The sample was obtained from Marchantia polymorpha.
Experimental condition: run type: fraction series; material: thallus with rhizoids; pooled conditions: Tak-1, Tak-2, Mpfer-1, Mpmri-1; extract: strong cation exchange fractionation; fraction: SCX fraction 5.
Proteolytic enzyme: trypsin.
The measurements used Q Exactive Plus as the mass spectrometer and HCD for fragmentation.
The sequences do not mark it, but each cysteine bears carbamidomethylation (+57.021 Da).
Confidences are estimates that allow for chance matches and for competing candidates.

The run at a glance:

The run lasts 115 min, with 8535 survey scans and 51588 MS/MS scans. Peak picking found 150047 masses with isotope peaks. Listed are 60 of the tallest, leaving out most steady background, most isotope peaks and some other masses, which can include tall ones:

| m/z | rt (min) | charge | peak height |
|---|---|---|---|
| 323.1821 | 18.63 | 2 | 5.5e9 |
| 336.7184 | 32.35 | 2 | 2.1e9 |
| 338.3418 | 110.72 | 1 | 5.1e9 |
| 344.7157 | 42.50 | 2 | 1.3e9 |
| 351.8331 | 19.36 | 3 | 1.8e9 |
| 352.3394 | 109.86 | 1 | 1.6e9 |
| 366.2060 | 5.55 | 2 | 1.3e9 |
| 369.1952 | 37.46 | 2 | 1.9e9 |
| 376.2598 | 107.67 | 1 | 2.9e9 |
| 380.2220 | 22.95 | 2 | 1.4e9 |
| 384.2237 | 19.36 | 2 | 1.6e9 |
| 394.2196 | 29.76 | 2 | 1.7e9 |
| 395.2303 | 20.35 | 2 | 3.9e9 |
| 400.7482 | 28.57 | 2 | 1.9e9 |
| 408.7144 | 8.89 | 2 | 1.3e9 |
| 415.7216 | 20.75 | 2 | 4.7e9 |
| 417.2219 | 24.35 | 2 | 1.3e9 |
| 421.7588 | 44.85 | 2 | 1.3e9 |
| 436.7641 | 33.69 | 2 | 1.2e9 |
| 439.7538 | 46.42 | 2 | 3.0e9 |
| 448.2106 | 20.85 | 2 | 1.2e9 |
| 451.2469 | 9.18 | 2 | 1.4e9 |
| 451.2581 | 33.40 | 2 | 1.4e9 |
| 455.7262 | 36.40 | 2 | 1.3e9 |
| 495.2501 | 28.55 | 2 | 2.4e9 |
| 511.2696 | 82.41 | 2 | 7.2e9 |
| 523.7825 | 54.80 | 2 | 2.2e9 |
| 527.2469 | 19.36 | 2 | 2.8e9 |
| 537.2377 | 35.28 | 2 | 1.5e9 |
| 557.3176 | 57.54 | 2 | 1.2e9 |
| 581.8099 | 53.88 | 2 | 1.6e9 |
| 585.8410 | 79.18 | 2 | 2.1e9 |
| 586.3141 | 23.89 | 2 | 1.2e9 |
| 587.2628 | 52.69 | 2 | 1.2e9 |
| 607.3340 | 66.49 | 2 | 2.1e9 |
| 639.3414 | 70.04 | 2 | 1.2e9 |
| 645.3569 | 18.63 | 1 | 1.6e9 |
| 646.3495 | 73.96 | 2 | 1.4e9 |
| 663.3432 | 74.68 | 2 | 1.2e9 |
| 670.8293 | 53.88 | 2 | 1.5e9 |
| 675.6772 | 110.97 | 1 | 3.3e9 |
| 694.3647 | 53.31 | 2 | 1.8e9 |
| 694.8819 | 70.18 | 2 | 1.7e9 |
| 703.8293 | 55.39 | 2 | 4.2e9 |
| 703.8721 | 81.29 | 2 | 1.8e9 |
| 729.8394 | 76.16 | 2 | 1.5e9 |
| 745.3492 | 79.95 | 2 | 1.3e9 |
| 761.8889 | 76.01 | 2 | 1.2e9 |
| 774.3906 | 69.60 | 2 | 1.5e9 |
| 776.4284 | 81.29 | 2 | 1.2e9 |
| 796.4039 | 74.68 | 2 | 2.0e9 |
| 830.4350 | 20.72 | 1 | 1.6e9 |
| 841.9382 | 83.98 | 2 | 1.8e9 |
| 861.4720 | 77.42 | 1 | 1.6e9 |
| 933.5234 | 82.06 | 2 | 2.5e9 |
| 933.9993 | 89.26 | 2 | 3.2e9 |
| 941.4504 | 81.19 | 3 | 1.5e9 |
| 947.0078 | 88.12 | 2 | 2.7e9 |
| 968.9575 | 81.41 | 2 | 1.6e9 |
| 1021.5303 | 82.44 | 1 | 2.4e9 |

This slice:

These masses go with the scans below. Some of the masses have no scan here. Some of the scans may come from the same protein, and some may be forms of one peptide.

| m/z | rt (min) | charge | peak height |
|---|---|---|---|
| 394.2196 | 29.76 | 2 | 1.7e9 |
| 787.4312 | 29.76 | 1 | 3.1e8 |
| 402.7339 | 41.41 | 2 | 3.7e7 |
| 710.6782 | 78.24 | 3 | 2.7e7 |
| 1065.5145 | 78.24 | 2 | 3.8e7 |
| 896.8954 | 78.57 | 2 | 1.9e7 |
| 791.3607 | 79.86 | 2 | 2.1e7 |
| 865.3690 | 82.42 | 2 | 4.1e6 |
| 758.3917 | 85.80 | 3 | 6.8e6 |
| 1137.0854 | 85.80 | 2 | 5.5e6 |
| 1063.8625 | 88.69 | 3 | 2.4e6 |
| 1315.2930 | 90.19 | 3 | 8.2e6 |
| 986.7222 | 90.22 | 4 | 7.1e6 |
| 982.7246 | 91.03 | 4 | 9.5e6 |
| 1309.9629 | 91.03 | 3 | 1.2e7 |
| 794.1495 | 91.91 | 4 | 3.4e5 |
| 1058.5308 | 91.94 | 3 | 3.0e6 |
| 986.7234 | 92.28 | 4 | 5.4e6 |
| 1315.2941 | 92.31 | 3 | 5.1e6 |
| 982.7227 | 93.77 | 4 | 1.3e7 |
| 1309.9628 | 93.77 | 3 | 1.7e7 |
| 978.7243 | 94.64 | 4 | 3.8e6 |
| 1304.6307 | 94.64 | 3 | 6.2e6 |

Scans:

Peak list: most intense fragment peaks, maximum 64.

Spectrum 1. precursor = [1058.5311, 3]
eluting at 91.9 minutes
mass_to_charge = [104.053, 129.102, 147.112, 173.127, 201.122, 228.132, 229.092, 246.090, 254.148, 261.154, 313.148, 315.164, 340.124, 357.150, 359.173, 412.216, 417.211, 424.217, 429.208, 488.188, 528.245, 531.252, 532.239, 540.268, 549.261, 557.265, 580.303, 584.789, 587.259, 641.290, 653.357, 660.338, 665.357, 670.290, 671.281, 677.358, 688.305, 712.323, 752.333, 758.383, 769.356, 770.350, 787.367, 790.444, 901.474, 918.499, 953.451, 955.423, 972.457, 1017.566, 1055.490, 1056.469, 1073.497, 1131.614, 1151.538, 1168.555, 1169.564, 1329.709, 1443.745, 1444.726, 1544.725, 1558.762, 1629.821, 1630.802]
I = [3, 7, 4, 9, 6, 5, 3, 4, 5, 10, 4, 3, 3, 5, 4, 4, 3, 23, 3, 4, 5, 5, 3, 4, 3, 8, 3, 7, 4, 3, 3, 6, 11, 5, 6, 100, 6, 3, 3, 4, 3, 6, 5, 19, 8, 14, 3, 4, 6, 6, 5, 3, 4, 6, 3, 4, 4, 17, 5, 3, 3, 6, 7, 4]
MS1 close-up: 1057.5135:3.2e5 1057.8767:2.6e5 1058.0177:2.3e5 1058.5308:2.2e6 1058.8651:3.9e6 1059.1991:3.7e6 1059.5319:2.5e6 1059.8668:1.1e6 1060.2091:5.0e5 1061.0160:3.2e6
Assigned peaks: 147.112 is y1 +K, 261.154 is y2 +N, 424.217 is y3 +Y, 580.303 is y5 +GV, 677.358 is y6 +P, 790.444 is y7 +L, 918.499 is y8 +Q, 1017.566 is y9 +V, 1131.614 is y10 +N, 1329.709 is y12 +PT, 665.357 is y12++, 1443.745 is y13 +N, 1629.821 is y15 +AD, 201.122 is b2 +TV, 315.164 is b3 +N, 429.208 is b4 +N, 557.265 is b5 +Q, 688.305 is b6 +M, 787.367 is b7 +V, 972.457 is b9 +NA, 1073.497 is b10 +T, 129.102 is y1-H2O, 660.338 is y6-NH3, 901.474 is y8-NH3, 670.290 is b6-H2O, 671.281 is b6-NH3, 769.356 is b7-H2O, 770.350 is b7-NH3, 955.423 is b9-NH3, 1055.490 is b10-H2O, 1056.469 is b10-NH3, 1169.564 is b11-NH3, 173.127 is a2, 228.132 is internal NI, 229.092 is internal NN, 246.090 is internal MN, 254.148 is internal PGV, 313.148 is internal NPT, 357.150 is internal NNQ, 359.173 is internal QMV, 412.216 is internal PTNV, 417.211 is internal PGVY, 488.188 is internal NNQM, 531.252 is internal PGVYN, 653.357 is internal PTNVQL, 104.053 is M immonium
Best candidate: TVNNQMVNATLMNIADNPTNVQLPGVYNK
Conf.: 0.99
From: Ribulose bisphosphate carboxylase/oxygenase activase, chloroplastic (AXG93_3242s1460, A0A176WIP6)

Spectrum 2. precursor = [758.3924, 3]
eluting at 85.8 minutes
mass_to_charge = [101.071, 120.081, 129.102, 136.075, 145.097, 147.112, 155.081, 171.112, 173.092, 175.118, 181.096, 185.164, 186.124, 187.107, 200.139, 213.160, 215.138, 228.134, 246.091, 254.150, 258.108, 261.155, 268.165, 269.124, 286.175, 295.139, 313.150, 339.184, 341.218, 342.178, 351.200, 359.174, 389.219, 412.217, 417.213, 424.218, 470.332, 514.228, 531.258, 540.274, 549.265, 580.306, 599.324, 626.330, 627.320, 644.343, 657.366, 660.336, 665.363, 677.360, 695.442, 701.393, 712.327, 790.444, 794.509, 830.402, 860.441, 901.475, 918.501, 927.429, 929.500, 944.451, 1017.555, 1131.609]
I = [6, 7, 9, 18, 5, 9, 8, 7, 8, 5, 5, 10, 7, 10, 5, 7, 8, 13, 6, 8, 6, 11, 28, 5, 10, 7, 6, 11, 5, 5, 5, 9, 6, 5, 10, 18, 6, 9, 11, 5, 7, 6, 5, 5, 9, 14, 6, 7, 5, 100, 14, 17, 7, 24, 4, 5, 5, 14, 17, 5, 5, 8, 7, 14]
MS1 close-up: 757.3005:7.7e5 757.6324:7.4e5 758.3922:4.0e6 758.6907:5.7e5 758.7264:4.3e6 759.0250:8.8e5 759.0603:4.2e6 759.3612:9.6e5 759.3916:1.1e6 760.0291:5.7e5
Compared with scan 1, the neutral mass is about 900.42 Da lighter. Recurring here: that scan's y2, y3, y5, y6, y7, y8, y10 and y12++.
Assigned peaks: 147.112 is y1 +K, 261.155 is y2 +N, 424.218 is y3 +Y, 580.306 is y5 +GV, 677.360 is y6 +P, 339.184 is y6++, 790.444 is y7 +L, 918.501 is y8 +Q, 1131.609 is y10 +NV, 665.363 is y12++ +PT, 173.092 is b2 +AT, 286.175 is b3 +L, 417.213 is b4 +M, 531.258 is b5 +N, 644.343 is b6 +I, 830.402 is b8 +AD, 944.451 is b9 +N, 129.102 is y1-H2O, 660.336 is y6-NH3, 901.475 is y8-NH3, 155.081 is b2-H2O, 268.165 is b3-H2O, 514.228 is b5-NH3, 626.330 is b6-H2O, 627.320 is b6-NH3, 927.429 is b9-NH3, 145.097 is a2, 389.219 is a4, 200.139 is internal NI-CO, 215.138 is internal TL, 228.134 is internal NI, 246.091 is internal MN, 254.150 is internal PGV, 295.139 is internal NPT-H2O, 313.150 is internal NPT, 341.218 is internal VQL, 342.178 is internal NVQ, 359.174 is internal LMN, 412.217 is internal PTNV, 540.274 is internal PTNVQ, 101.071 is Q immonium, 136.075 is Y immonium
Best candidate: ATLMNIADNPTNVQLPGVYNK
Conf.: 0.99
From: Ribulose bisphosphate carboxylase/oxygenase activase, chloroplastic (AXG93_3242s1460, A0A176WIP6)

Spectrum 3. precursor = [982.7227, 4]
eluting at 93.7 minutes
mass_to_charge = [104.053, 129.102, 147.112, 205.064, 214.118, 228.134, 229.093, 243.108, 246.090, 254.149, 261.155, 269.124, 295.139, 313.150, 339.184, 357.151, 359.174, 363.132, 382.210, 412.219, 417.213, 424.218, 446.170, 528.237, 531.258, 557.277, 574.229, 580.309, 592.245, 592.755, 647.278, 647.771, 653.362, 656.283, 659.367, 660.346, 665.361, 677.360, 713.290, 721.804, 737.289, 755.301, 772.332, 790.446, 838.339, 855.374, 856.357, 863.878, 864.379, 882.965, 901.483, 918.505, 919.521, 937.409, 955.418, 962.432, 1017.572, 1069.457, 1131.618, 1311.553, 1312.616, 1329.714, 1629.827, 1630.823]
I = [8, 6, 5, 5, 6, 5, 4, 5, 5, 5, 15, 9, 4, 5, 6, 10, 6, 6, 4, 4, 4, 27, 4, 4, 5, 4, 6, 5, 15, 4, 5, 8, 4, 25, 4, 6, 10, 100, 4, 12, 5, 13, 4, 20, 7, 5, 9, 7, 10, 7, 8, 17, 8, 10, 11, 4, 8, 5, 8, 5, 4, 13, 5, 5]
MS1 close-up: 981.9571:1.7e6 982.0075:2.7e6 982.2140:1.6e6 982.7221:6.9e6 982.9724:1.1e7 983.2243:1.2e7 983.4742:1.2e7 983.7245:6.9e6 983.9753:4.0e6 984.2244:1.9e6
Compared with scan 1, the neutral mass is about 754.29 Da heavier. Shared peaks include scan 1's y6, y7, y8, y9, y10, y12, y12++ and y15. Shifted by that mass: scan 1's b2 to 955.418 (b9 here), b3 to 1069.457 (b10 here), b5 to 1311.553 (b12 here).
Assigned peaks: 147.112 is y1 +K, 261.155 is y2 +N, 424.218 is y3 +Y, 580.309 is y5 +GV, 677.360 is y6 +P, 339.184 is y6++, 790.446 is y7 +L, 918.505 is y8 +Q, 1017.572 is y9 +V, 1131.618 is y10 +N, 1329.714 is y12 +PT, 665.361 is y12++, 1629.827 is y15 +ADN, 205.064 is b2 +M[Oxidation]G, 363.132 is b4 +GT, 755.301 is b7 +TQY, 856.357 is b8 +T, 955.418 is b9 +V, 1069.457 is b10 +N, 1311.553 is b12 +NQ, 129.102 is y1-H2O, 901.483 is y8-NH3, 446.170 is b5-H2O, 528.237 is b6-CH4SO, 574.229 is b6-H2O, 737.289 is b7-H2O, 838.339 is b8-H2O, 937.409 is b9-H2O, 214.118 is internal VN, 228.134 is internal NI, 229.093 is internal NN, 243.108 is internal NQ, 246.090 is internal MN, 254.149 is internal PGV, 295.139 is internal NPT-H2O, 313.150 is internal NPT, 357.151 is internal NNQ, 359.174 is internal QMV, 412.219 is internal PTNV, 417.213 is internal ATLM, 531.258 is internal PGVYN, 653.362 is internal PTNVQL, 104.053 is M immonium, 1630.823 is y15 isotope
Best candidate: M[Oxidation]GGTTQYTVNNQMVNATLMNIADNPTNVQLPGVYNK
Conf.: 0.99
From: Ribulose bisphosphate carboxylase/oxygenase activase, chloroplastic (AXG93_3242s1460, A0A176WIP6)

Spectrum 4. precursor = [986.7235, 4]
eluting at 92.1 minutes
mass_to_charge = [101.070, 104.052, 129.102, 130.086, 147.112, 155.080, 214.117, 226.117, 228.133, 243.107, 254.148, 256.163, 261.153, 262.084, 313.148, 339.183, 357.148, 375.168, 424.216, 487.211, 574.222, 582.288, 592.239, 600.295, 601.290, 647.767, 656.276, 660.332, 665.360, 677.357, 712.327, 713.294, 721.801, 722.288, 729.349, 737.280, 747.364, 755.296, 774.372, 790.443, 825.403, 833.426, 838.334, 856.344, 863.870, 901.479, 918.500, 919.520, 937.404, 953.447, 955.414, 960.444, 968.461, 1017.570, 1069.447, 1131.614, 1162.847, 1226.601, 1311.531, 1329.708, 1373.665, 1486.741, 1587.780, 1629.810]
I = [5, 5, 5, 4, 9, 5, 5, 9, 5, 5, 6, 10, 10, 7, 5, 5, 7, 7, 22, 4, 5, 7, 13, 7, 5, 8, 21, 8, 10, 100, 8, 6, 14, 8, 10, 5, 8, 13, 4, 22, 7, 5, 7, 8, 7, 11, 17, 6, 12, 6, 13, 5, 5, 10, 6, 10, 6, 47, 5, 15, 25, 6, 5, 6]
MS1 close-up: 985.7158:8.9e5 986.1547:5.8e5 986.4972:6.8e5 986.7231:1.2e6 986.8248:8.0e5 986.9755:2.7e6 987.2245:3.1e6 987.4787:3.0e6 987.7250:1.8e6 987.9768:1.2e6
Relative to scan 3, this peptide measures about 16.00 Da heavier. The peaks in common include that scan's y6++, y7, y8, y9, y10, y12, y12++ and y15.
Assigned peaks: 147.112 is y1 +K, 261.153 is y2 +N, 424.216 is y3 +Y, 677.357 is y6 +PGV, 339.183 is y6++, 790.443 is y7 +L, 918.500 is y8 +Q, 1017.570 is y9 +V, 1131.614 is y10 +N, 1329.708 is y12 +PT, 665.360 is y12++, 1629.810 is y15 +ADN, 262.084 is b3 +M[Oxidation]GG, 592.239 is b6 +TTQ, 755.296 is b7 +Y, 856.344 is b8 +T, 955.414 is b9 +V, 1069.447 is b10 +N, 129.102 is y1-H2O, 130.086 is y1-NH3, 660.332 is y6-NH3, 901.479 is y8-NH3, 574.222 is b6-H2O, 737.280 is b7-H2O, 838.334 is b8-H2O, 937.404 is b9-H2O, 155.080 is internal PG, 214.117 is internal VN, 228.133 is internal NI, 243.107 is internal NQ, 254.148 is internal PGV, 313.148 is internal NPT, 357.148 is internal NNQ, 375.168 is internal LM[Oxidation]N, 101.070 is Q immonium, 104.052 is M immonium
Best candidate: M[Oxidation]GGTTQYTVNNQMVNATLM[Oxidation]NIADNPTNVQLPGVYNK
Conf.: 0.85
From: Ribulose bisphosphate carboxylase/oxygenase activase, chloroplastic (AXG93_3242s1460, A0A176WIP6)

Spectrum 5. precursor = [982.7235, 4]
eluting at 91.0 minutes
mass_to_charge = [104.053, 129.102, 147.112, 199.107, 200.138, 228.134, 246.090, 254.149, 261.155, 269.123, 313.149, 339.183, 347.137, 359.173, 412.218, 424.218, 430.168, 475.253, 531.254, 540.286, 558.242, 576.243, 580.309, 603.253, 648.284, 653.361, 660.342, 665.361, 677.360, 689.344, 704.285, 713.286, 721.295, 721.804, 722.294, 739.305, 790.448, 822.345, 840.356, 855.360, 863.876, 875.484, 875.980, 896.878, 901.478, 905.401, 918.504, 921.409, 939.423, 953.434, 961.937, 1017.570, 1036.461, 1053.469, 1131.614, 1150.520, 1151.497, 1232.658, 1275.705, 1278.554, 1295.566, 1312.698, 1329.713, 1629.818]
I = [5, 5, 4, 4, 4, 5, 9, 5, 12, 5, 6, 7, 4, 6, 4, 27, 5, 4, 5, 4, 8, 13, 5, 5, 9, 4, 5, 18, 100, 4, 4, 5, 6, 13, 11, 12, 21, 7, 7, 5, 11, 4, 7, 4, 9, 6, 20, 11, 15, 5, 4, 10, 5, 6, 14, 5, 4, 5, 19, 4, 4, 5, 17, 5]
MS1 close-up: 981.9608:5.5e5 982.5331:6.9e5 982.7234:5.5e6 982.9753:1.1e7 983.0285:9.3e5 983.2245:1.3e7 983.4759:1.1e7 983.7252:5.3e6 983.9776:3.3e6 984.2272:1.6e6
Same precursor as scan 3, but 3 min earlier. A modification may sit on another residue here, which would move the fragments between the two sites. The peaks in common include that scan's y6++, y7, y8, y9, y10, y12, y12++ and y15.
Assigned peaks: 147.112 is y1 +K, 261.155 is y2 +N, 424.218 is y3 +Y, 580.309 is y5 +GV, 677.360 is y6 +P, 339.183 is y6++, 790.448 is y7 +L, 918.504 is y8 +Q, 1017.570 is y9 +V, 1131.614 is y10 +N, 1232.658 is y11 +T, 1329.713 is y12 +P, 665.361 is y12++, 1629.818 is y15 +ADN, 246.090 is b3 +MGG, 347.137 is b4 +T, 576.243 is b6 +TQ, 739.305 is b7 +Y, 840.356 is b8 +T, 939.423 is b9 +V, 1053.469 is b10 +N, 1295.566 is b12 +NQ, 129.102 is y1-H2O, 901.478 is y8-NH3, 1312.698 is y12-NH3, 721.295 is b7-H2O, 822.345 is b8-H2O, 921.409 is b9-H2O, 199.107 is internal PT, 200.138 is internal NI-CO, 228.134 is internal NI, 254.149 is internal PGV, 313.149 is internal NPT, 359.173 is internal LMN, 412.218 is internal PTNV, 531.254 is internal PGVYN, 653.361 is internal PTNVQL, 104.053 is M immonium
Best candidate: MGGTTQYTVNNQM[Oxidation]VNATLMNIADNPTNVQLPGVYNK
Conf.: 0.95
From: Ribulose bisphosphate carboxylase/oxygenase activase, chloroplastic (AXG93_3242s1460, A0A176WIP6)

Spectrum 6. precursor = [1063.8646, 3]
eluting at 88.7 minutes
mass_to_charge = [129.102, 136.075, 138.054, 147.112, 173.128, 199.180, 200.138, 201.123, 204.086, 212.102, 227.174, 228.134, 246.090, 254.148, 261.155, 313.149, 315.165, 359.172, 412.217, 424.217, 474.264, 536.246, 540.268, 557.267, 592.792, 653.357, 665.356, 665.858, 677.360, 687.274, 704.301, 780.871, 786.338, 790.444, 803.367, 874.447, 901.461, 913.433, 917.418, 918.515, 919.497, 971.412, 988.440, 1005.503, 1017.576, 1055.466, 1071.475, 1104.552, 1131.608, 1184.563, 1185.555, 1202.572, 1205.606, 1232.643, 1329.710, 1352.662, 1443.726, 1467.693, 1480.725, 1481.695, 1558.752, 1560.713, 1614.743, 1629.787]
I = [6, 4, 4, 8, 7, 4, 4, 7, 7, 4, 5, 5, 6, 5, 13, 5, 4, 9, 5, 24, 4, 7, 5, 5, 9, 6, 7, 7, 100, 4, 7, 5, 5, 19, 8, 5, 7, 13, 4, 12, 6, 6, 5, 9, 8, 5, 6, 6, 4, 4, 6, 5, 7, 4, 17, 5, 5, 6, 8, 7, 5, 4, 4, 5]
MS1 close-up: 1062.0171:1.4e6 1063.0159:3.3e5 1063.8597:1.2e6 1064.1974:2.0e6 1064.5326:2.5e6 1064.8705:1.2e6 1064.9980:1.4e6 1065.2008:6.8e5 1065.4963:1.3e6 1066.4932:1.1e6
Compared with scan 1, the neutral mass is about 16.00 Da heavier. Shared peaks include scan 1's y2, y3, y6, y7, y9, y10, y12 and y12++. Moved by the same mass: scan 1's b6 to 704.301, b7 to 803.367, b9 to 988.440.
Assigned peaks: 147.112 is y1 +K, 261.155 is y2 +N, 424.217 is y3 +Y, 677.360 is y6 +PGV, 790.444 is y7 +L, 1017.576 is y9 +VQ, 1131.608 is y10 +N, 1232.643 is y11 +T, 1329.710 is y12 +P, 665.356 is y12++, 201.123 is b2 +TV, 315.165 is b3 +N, 557.267 is b5 +NQ, 704.301 is b6 +M[Oxidation], 803.367 is b7 +V, 917.418 is b8 +N, 988.440 is b9 +A, 1202.572 is b11 +TL, 129.102 is y1-H2O, 687.274 is b6-NH3, 786.338 is b7-NH3, 971.412 is b9-NH3, 1071.475 is b10-H2O, 1184.563 is b11-H2O, 1185.555 is b11-NH3, 1614.743 is b15-NH3, 173.128 is a2, 200.138 is internal NI-CO, 212.102 is internal NP, 228.134 is internal NI, 246.090 is internal MN, 254.148 is internal PGV, 313.149 is internal NPT, 359.172 is internal LMN, 412.217 is internal PTNV, 653.357 is internal PTNVQL, 136.075 is Y immonium, 665.858 is y12++ isotope
Best candidate: TVNNQM[Oxidation]VNATLMNIADNPTNVQLPGVYNK
Conf.: 0.99
From: Ribulose bisphosphate carboxylase/oxygenase activase, chloroplastic (AXG93_3242s1460, A0A176WIP6)

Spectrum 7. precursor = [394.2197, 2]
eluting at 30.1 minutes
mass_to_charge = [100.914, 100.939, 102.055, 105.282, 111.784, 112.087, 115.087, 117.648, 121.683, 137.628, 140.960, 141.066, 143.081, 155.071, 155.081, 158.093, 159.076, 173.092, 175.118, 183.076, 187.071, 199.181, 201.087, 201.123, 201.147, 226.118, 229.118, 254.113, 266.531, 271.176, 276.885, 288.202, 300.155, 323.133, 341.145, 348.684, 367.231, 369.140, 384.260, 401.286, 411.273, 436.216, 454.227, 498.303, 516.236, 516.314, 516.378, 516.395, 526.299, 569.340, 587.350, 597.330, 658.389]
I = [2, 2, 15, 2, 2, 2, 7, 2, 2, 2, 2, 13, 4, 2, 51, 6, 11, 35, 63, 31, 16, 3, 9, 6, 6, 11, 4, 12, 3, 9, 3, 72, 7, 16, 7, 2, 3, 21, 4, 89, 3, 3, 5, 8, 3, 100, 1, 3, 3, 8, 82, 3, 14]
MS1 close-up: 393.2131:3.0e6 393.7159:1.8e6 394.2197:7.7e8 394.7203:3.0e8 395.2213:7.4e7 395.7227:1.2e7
Assigned peaks: 175.118 is y1 +R, 288.202 is y2 +I, 401.286 is y3 +I, 516.314 is y4 +D, 587.350 is y5 +A, 658.389 is y6 +A, 201.087 is b2 +EA, 158.093 is y1-NH3, 271.176 is y2-NH3, 384.260 is y3-NH3, 498.303 is y4-H2O, 569.340 is y5-H2O, 183.076 is b2-H2O, 254.113 is b3-H2O, 369.140 is b4-H2O, 102.055 is a1, 173.092 is a2, 115.087 is internal AA-CO, 143.081 is internal AA, 159.076 is internal AD-CO, 187.071 is internal AD, 201.123 is internal DI-CO, 229.118 is internal DI, 300.155 is internal ADI, 112.087 is R-NH3 immonium
Best candidate: EAADIIR
Conf.: 0.99
From: Ribulose bisphosphate carboxylase/oxygenase activase, chloroplastic (AXG93_3242s1460, A0A176WIP6)

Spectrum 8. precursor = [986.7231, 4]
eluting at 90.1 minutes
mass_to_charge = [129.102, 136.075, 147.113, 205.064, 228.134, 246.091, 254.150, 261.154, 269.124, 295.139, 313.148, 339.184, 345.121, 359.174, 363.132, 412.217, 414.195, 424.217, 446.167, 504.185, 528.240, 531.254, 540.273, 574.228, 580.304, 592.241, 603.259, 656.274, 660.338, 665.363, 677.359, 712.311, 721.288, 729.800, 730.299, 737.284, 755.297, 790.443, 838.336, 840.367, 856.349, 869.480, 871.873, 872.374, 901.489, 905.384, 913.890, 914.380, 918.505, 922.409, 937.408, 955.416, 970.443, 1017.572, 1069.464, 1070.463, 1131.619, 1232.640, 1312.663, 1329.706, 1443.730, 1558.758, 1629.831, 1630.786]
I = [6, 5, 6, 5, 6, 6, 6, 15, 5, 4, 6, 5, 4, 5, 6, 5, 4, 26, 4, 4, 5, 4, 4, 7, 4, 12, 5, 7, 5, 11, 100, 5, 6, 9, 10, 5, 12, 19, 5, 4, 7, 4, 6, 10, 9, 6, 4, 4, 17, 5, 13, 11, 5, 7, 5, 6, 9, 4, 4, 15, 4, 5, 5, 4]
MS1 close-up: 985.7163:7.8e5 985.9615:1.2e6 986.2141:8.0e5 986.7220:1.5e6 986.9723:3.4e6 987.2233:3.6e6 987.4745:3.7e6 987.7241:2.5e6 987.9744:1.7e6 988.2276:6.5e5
Same precursor as scan 4, but 2 min earlier. A modification may sit on another residue here, which would move the fragments between the two sites. Shared peaks include scan 4's y6++, y7, y8, y9, y10, y12, y12++ and y15.
Assigned peaks: 147.113 is y1 +K, 261.154 is y2 +N, 424.217 is y3 +Y, 580.304 is y5 +GV, 677.359 is y6 +P, 339.184 is y6++, 790.443 is y7 +L, 918.505 is y8 +Q, 1017.572 is y9 +V, 1131.619 is y10 +N, 1232.640 is y11 +T, 1329.706 is y12 +P, 665.363 is y12++, 1558.758 is y14 +DN, 1629.831 is y15 +A, 205.064 is b2 +M[Oxidation]G, 363.132 is b4 +GT, 592.241 is b6 +TQ, 755.297 is b7 +Y, 856.349 is b8 +T, 955.416 is b9 +V, 1069.464 is b10 +N, 129.102 is y1-H2O, 660.338 is y6-NH3, 901.489 is y8-NH3, 1312.663 is y12-NH3, 345.121 is b4-H2O, 446.167 is b5-H2O, 528.240 is b6-CH4SO, 574.228 is b6-H2O, 737.284 is b7-H2O, 838.336 is b8-H2O, 937.408 is b9-H2O, 228.134 is internal NI, 246.091 is internal MN, 254.150 is internal PGV, 295.139 is internal NPT-H2O, 313.148 is internal NPT, 359.174 is internal LMN, 412.217 is internal PTNV, 414.195 is internal NIAD, 504.185 is internal NNQM[Oxidation], 531.254 is internal PGVYN, 540.273 is internal PTNVQ, 136.075 is Y immonium, 1070.463 is b10 isotope
Best candidate: M[Oxidation]GGTTQYTVNNQM[Oxidation]VNATLMNIADNPTNVQLPGVYNK
Conf.: 0.98
From: Ribulose bisphosphate carboxylase/oxygenase activase, chloroplastic (AXG93_3242s1460, A0A176WIP6)

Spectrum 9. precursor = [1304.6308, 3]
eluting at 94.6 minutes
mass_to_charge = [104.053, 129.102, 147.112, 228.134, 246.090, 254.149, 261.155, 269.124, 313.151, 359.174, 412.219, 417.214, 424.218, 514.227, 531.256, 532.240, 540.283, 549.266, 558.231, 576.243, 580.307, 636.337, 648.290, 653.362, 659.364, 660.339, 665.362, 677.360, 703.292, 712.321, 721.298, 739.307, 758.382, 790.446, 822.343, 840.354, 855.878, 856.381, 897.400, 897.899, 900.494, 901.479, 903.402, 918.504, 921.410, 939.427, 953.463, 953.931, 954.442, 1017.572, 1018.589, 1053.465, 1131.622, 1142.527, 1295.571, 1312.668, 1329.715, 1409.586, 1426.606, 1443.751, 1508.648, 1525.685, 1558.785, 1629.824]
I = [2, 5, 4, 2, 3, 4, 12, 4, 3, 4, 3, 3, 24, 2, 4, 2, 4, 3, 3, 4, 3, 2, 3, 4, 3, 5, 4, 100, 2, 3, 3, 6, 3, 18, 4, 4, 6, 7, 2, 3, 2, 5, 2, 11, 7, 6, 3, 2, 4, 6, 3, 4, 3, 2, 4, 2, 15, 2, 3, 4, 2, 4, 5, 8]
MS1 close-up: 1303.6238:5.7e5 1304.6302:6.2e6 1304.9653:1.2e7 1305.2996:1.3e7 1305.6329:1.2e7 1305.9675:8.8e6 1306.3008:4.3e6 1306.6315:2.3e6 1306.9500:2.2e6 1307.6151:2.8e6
Compared with scan 3, the neutral mass is about 15.99 Da lighter. Shared peaks include that scan's y6, y7, y8, y9, y10, y12, y12++ and y15. Moved by the same mass: that scan's b7 to 739.307, b8 to 840.354, b9 to 939.427, b10 to 1053.465, b12 to 1295.571.
Assigned peaks: 147.112 is y1 +K, 261.155 is y2 +N, 424.218 is y3 +Y, 580.307 is y5 +GV, 677.360 is y6 +P, 790.446 is y7 +L, 918.504 is y8 +Q, 1017.572 is y9 +V, 1131.622 is y10 +N, 1329.715 is y12 +PT, 665.362 is y12++, 1443.751 is y13 +N, 1558.785 is y14 +D, 1629.824 is y15 +A, 246.090 is b3 +MGG, 576.243 is b6 +TTQ, 739.307 is b7 +Y, 840.354 is b8 +T, 939.427 is b9 +V, 1053.465 is b10 +N, 1295.571 is b12 +NQ, 1426.606 is b13 +M, 1525.685 is b14 +V, 129.102 is y1-H2O, 660.339 is y6-NH3, 901.479 is y8-NH3, 558.231 is b6-H2O, 721.298 is b7-H2O, 822.343 is b8-H2O, 921.410 is b9-H2O, 1409.586 is b13-NH3, 1508.648 is b14-NH3, 228.134 is internal NI, 254.149 is internal PGV, 313.151 is internal NPT, 359.174 is internal QMV, 412.219 is internal PTNV, 417.214 is internal ATLM, 531.256 is internal PGVYN, 653.362 is internal PTNVQL, 104.053 is M immonium
Best candidate: MGGTTQYTVNNQMVNATLMNIADNPTNVQLPGVYNK
Conf.: 0.99
From: Ribulose bisphosphate carboxylase/oxygenase activase, chloroplastic (AXG93_3242s1460, A0A176WIP6)

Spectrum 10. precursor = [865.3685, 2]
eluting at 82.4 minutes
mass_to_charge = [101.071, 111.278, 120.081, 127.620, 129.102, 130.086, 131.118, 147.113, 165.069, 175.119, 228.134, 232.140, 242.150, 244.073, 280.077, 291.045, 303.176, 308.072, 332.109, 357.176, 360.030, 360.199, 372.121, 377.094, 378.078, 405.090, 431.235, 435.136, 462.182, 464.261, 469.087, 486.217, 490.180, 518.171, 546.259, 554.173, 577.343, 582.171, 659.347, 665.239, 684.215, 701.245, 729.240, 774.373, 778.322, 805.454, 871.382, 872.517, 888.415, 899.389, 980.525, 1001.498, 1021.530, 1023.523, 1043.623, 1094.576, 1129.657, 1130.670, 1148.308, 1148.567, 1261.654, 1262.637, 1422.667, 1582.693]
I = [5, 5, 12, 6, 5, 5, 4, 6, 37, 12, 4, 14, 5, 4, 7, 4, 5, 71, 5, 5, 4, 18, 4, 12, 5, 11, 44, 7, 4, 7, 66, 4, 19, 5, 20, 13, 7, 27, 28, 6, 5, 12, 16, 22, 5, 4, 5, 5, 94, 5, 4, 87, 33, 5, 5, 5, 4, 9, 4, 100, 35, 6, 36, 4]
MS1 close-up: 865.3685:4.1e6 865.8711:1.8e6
Assigned peaks: -
Best candidate: unassigned

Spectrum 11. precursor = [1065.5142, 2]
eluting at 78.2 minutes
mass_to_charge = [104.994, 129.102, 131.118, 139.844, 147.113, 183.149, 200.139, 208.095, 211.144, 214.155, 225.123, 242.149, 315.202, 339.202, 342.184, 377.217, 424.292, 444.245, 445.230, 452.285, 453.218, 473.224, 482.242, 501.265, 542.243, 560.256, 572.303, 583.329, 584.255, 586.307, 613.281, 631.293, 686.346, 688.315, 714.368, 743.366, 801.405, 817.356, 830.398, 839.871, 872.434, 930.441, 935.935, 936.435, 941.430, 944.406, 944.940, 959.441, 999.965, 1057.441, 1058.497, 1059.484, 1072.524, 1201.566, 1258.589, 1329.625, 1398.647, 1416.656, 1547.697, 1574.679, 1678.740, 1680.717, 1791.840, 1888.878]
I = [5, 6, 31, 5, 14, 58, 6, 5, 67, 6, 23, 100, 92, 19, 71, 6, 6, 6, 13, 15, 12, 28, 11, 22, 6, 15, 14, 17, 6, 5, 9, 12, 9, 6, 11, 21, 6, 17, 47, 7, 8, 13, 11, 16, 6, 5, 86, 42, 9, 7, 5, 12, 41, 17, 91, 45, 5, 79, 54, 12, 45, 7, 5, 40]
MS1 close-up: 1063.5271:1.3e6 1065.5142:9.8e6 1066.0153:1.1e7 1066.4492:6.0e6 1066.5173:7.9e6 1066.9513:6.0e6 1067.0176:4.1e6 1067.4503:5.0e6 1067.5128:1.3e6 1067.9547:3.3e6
Assigned peaks: 147.113 is y1 +K, 315.202 is y3 +PA, 444.245 is y4 +E, 501.265 is y5 +G, 572.303 is y6 +A, 686.346 is y7 +N, 743.366 is y8 +G, 830.398 is y9 +S, 959.441 is y10 +E, 1072.524 is y11 +L, 1201.566 is y12 +E, 1258.589 is y13 +G, 1329.625 is y14 +A, 1416.656 is y15 +S, 1547.697 is y16 +M, 1678.740 is y17 +M, 839.871 is y17++, 1888.878 is y19 +PI, 944.940 is y19++, 242.149 is b2 +IQ, 339.202 is b3 +P, 452.285 is b4 +I, 583.329 is b5 +M, 714.368 is b6 +M, 801.405 is b7 +S, 872.434 is b8 +A, 1058.497 is b10 +GE, 129.102 is y1-H2O, 200.139 is y2-H2O, 941.430 is y10-H2O, 1398.647 is y15-H2O, 935.935 is y19-H2O++, 936.435 is y19-NH3++, 999.965 is y20-H2O++, 225.123 is b2-NH3, 214.155 is a2, 424.292 is a4, 183.149 is internal PI-CO, 211.144 is internal PI, 342.184 is internal PIM, 473.224 is internal PIMM, 560.256 is internal PIMMS, 631.293 is internal PIMMSA
Best candidate: IQPIMMSAGELESGNAGEPAK
Conf.: 0.99
From: Ribulose bisphosphate carboxylase/oxygenase activase, chloroplastic (AXG93_3242s1460, A0A176WIP6)

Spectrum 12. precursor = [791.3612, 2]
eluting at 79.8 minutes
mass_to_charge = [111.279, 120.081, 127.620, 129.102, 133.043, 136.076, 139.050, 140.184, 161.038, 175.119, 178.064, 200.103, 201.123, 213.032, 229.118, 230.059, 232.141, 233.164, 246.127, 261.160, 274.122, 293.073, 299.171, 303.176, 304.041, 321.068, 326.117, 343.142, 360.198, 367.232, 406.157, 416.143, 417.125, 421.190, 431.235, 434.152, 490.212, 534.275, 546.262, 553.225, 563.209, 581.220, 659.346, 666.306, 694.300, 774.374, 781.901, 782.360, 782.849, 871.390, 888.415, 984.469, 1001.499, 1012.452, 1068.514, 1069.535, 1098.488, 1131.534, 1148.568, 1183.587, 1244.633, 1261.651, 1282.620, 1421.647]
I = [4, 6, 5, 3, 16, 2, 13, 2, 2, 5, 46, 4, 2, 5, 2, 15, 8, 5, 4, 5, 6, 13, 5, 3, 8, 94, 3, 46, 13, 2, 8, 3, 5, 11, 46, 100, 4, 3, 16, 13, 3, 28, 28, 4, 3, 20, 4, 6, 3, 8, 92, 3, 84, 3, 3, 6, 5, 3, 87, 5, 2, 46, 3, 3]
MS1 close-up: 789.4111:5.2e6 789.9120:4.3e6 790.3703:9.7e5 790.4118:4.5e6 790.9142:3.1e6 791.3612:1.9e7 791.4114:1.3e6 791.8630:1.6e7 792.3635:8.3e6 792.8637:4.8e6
Assigned peaks: 175.119 is y1 +R, 232.141 is y2 +G, 303.176 is y3 +A, 360.198 is y4 +G, 431.235 is y5 +A, 546.262 is y6 +D, 659.346 is y7 +L, 774.374 is y8 +D, 888.415 is y9 +N, 1001.499 is y10 +I, 1148.568 is y11 +F, 1261.651 is y12 +L, 321.068 is b2 +CC, 434.152 is b3 +L, 581.220 is b4 +F, 694.300 is b5 +I, 871.390 is y9-NH3, 984.469 is y10-NH3, 1131.534 is y11-NH3, 1244.633 is y12-NH3, 416.143 is b3-H2O, 563.209 is b4-H2O, 133.043 is a1, 293.073 is a2, 406.157 is a3, 553.225 is a4, 666.306 is a5, 782.360 is precursor-H2O++, 782.849 is precursor-NH3++, 200.103 is internal AGA, 201.123 is internal DL-CO, 229.118 is internal DL, 233.164 is internal LF-CO, 246.127 is internal CL-CO, 261.160 is internal LF, 274.122 is internal CL, 421.190 is internal CLF, 534.275 is internal CLFI, 120.081 is F immonium
Best candidate: CCLFINDLDAGAGR
Conf.: 0.99
From: Ribulose bisphosphate carboxylase/oxygenase activase, chloroplastic (AXG93_3242s1460, A0A176WIP6)

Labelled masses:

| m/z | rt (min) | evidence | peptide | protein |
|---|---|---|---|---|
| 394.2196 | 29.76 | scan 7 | EAADIIR | Ribulose bisphosphate carboxylase/oxygenase activase, chloroplastic (A0A176WIP6) |
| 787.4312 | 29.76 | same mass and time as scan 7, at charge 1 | EAADIIR | Ribulose bisphosphate carboxylase/oxygenase activase, chloroplastic (A0A176WIP6) |
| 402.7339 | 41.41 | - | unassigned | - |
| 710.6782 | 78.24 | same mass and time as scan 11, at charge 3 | IQPIMMSAGELESGNAGEPAK | Ribulose bisphosphate carboxylase/oxygenase activase, chloroplastic (A0A176WIP6) |
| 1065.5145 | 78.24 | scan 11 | IQPIMMSAGELESGNAGEPAK | Ribulose bisphosphate carboxylase/oxygenase activase, chloroplastic (A0A176WIP6) |
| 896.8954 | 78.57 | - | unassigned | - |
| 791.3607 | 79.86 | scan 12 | CCLFINDLDAGAGR | Ribulose bisphosphate carboxylase/oxygenase activase, chloroplastic (A0A176WIP6) |
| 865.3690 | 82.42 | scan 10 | unassigned | - |
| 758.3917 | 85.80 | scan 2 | ATLMNIADNPTNVQLPGVYNK | Ribulose bisphosphate carboxylase/oxygenase activase, chloroplastic (A0A176WIP6) |
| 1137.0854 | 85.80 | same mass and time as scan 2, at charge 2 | ATLMNIADNPTNVQLPGVYNK | Ribulose bisphosphate carboxylase/oxygenase activase, chloroplastic (A0A176WIP6) |
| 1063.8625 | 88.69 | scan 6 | TVNNQM[Oxidation]VNATLMNIADNPTNVQLPGVYNK | Ribulose bisphosphate carboxylase/oxygenase activase, chloroplastic (A0A176WIP6) |
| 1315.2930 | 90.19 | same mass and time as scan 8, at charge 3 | M[Oxidation]GGTTQYTVNNQM[Oxidation]VNATLMNIADNPTNVQLPGVYNK | Ribulose bisphosphate carboxylase/oxygenase activase, chloroplastic (A0A176WIP6) |
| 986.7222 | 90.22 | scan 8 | M[Oxidation]GGTTQYTVNNQM[Oxidation]VNATLMNIADNPTNVQLPGVYNK | Ribulose bisphosphate carboxylase/oxygenase activase, chloroplastic (A0A176WIP6) |
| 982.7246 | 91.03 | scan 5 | MGGTTQYTVNNQM[Oxidation]VNATLMNIADNPTNVQLPGVYNK | Ribulose bisphosphate carboxylase/oxygenase activase, chloroplastic (A0A176WIP6) |
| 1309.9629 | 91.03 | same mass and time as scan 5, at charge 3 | MGGTTQYTVNNQM[Oxidation]VNATLMNIADNPTNVQLPGVYNK | Ribulose bisphosphate carboxylase/oxygenase activase, chloroplastic (A0A176WIP6) |
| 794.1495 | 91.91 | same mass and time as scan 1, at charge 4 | TVNNQMVNATLMNIADNPTNVQLPGVYNK | Ribulose bisphosphate carboxylase/oxygenase activase, chloroplastic (A0A176WIP6) |
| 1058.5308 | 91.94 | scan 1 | TVNNQMVNATLMNIADNPTNVQLPGVYNK | Ribulose bisphosphate carboxylase/oxygenase activase, chloroplastic (A0A176WIP6) |
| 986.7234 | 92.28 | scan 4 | M[Oxidation]GGTTQYTVNNQMVNATLM[Oxidation]NIADNPTNVQLPGVYNK | Ribulose bisphosphate carboxylase/oxygenase activase, chloroplastic (A0A176WIP6) |
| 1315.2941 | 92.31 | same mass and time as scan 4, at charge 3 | M[Oxidation]GGTTQYTVNNQMVNATLM[Oxidation]NIADNPTNVQLPGVYNK | Ribulose bisphosphate carboxylase/oxygenase activase, chloroplastic (A0A176WIP6) |
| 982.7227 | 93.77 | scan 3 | M[Oxidation]GGTTQYTVNNQMVNATLMNIADNPTNVQLPGVYNK | Ribulose bisphosphate carboxylase/oxygenase activase, chloroplastic (A0A176WIP6) |
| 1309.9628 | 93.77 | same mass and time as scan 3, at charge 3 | M[Oxidation]GGTTQYTVNNQMVNATLMNIADNPTNVQLPGVYNK | Ribulose bisphosphate carboxylase/oxygenase activase, chloroplastic (A0A176WIP6) |
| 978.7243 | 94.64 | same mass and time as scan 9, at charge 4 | MGGTTQYTVNNQMVNATLMNIADNPTNVQLPGVYNK | Ribulose bisphosphate carboxylase/oxygenase activase, chloroplastic (A0A176WIP6) |
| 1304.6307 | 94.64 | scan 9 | MGGTTQYTVNNQMVNATLMNIADNPTNVQLPGVYNK | Ribulose bisphosphate carboxylase/oxygenase activase, chloroplastic (A0A176WIP6) |

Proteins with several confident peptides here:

- Scans 1, 2, 3, 4, 5, 6, 7, 8, 9, 11 and 12: 6 peptides of Ribulose bisphosphate carboxylase/oxygenase activase, chloroplastic (AXG93_3242s1460, A0A176WIP6). These scans cover residues 184-204, 212-218 and 224-273 of its 479 residues.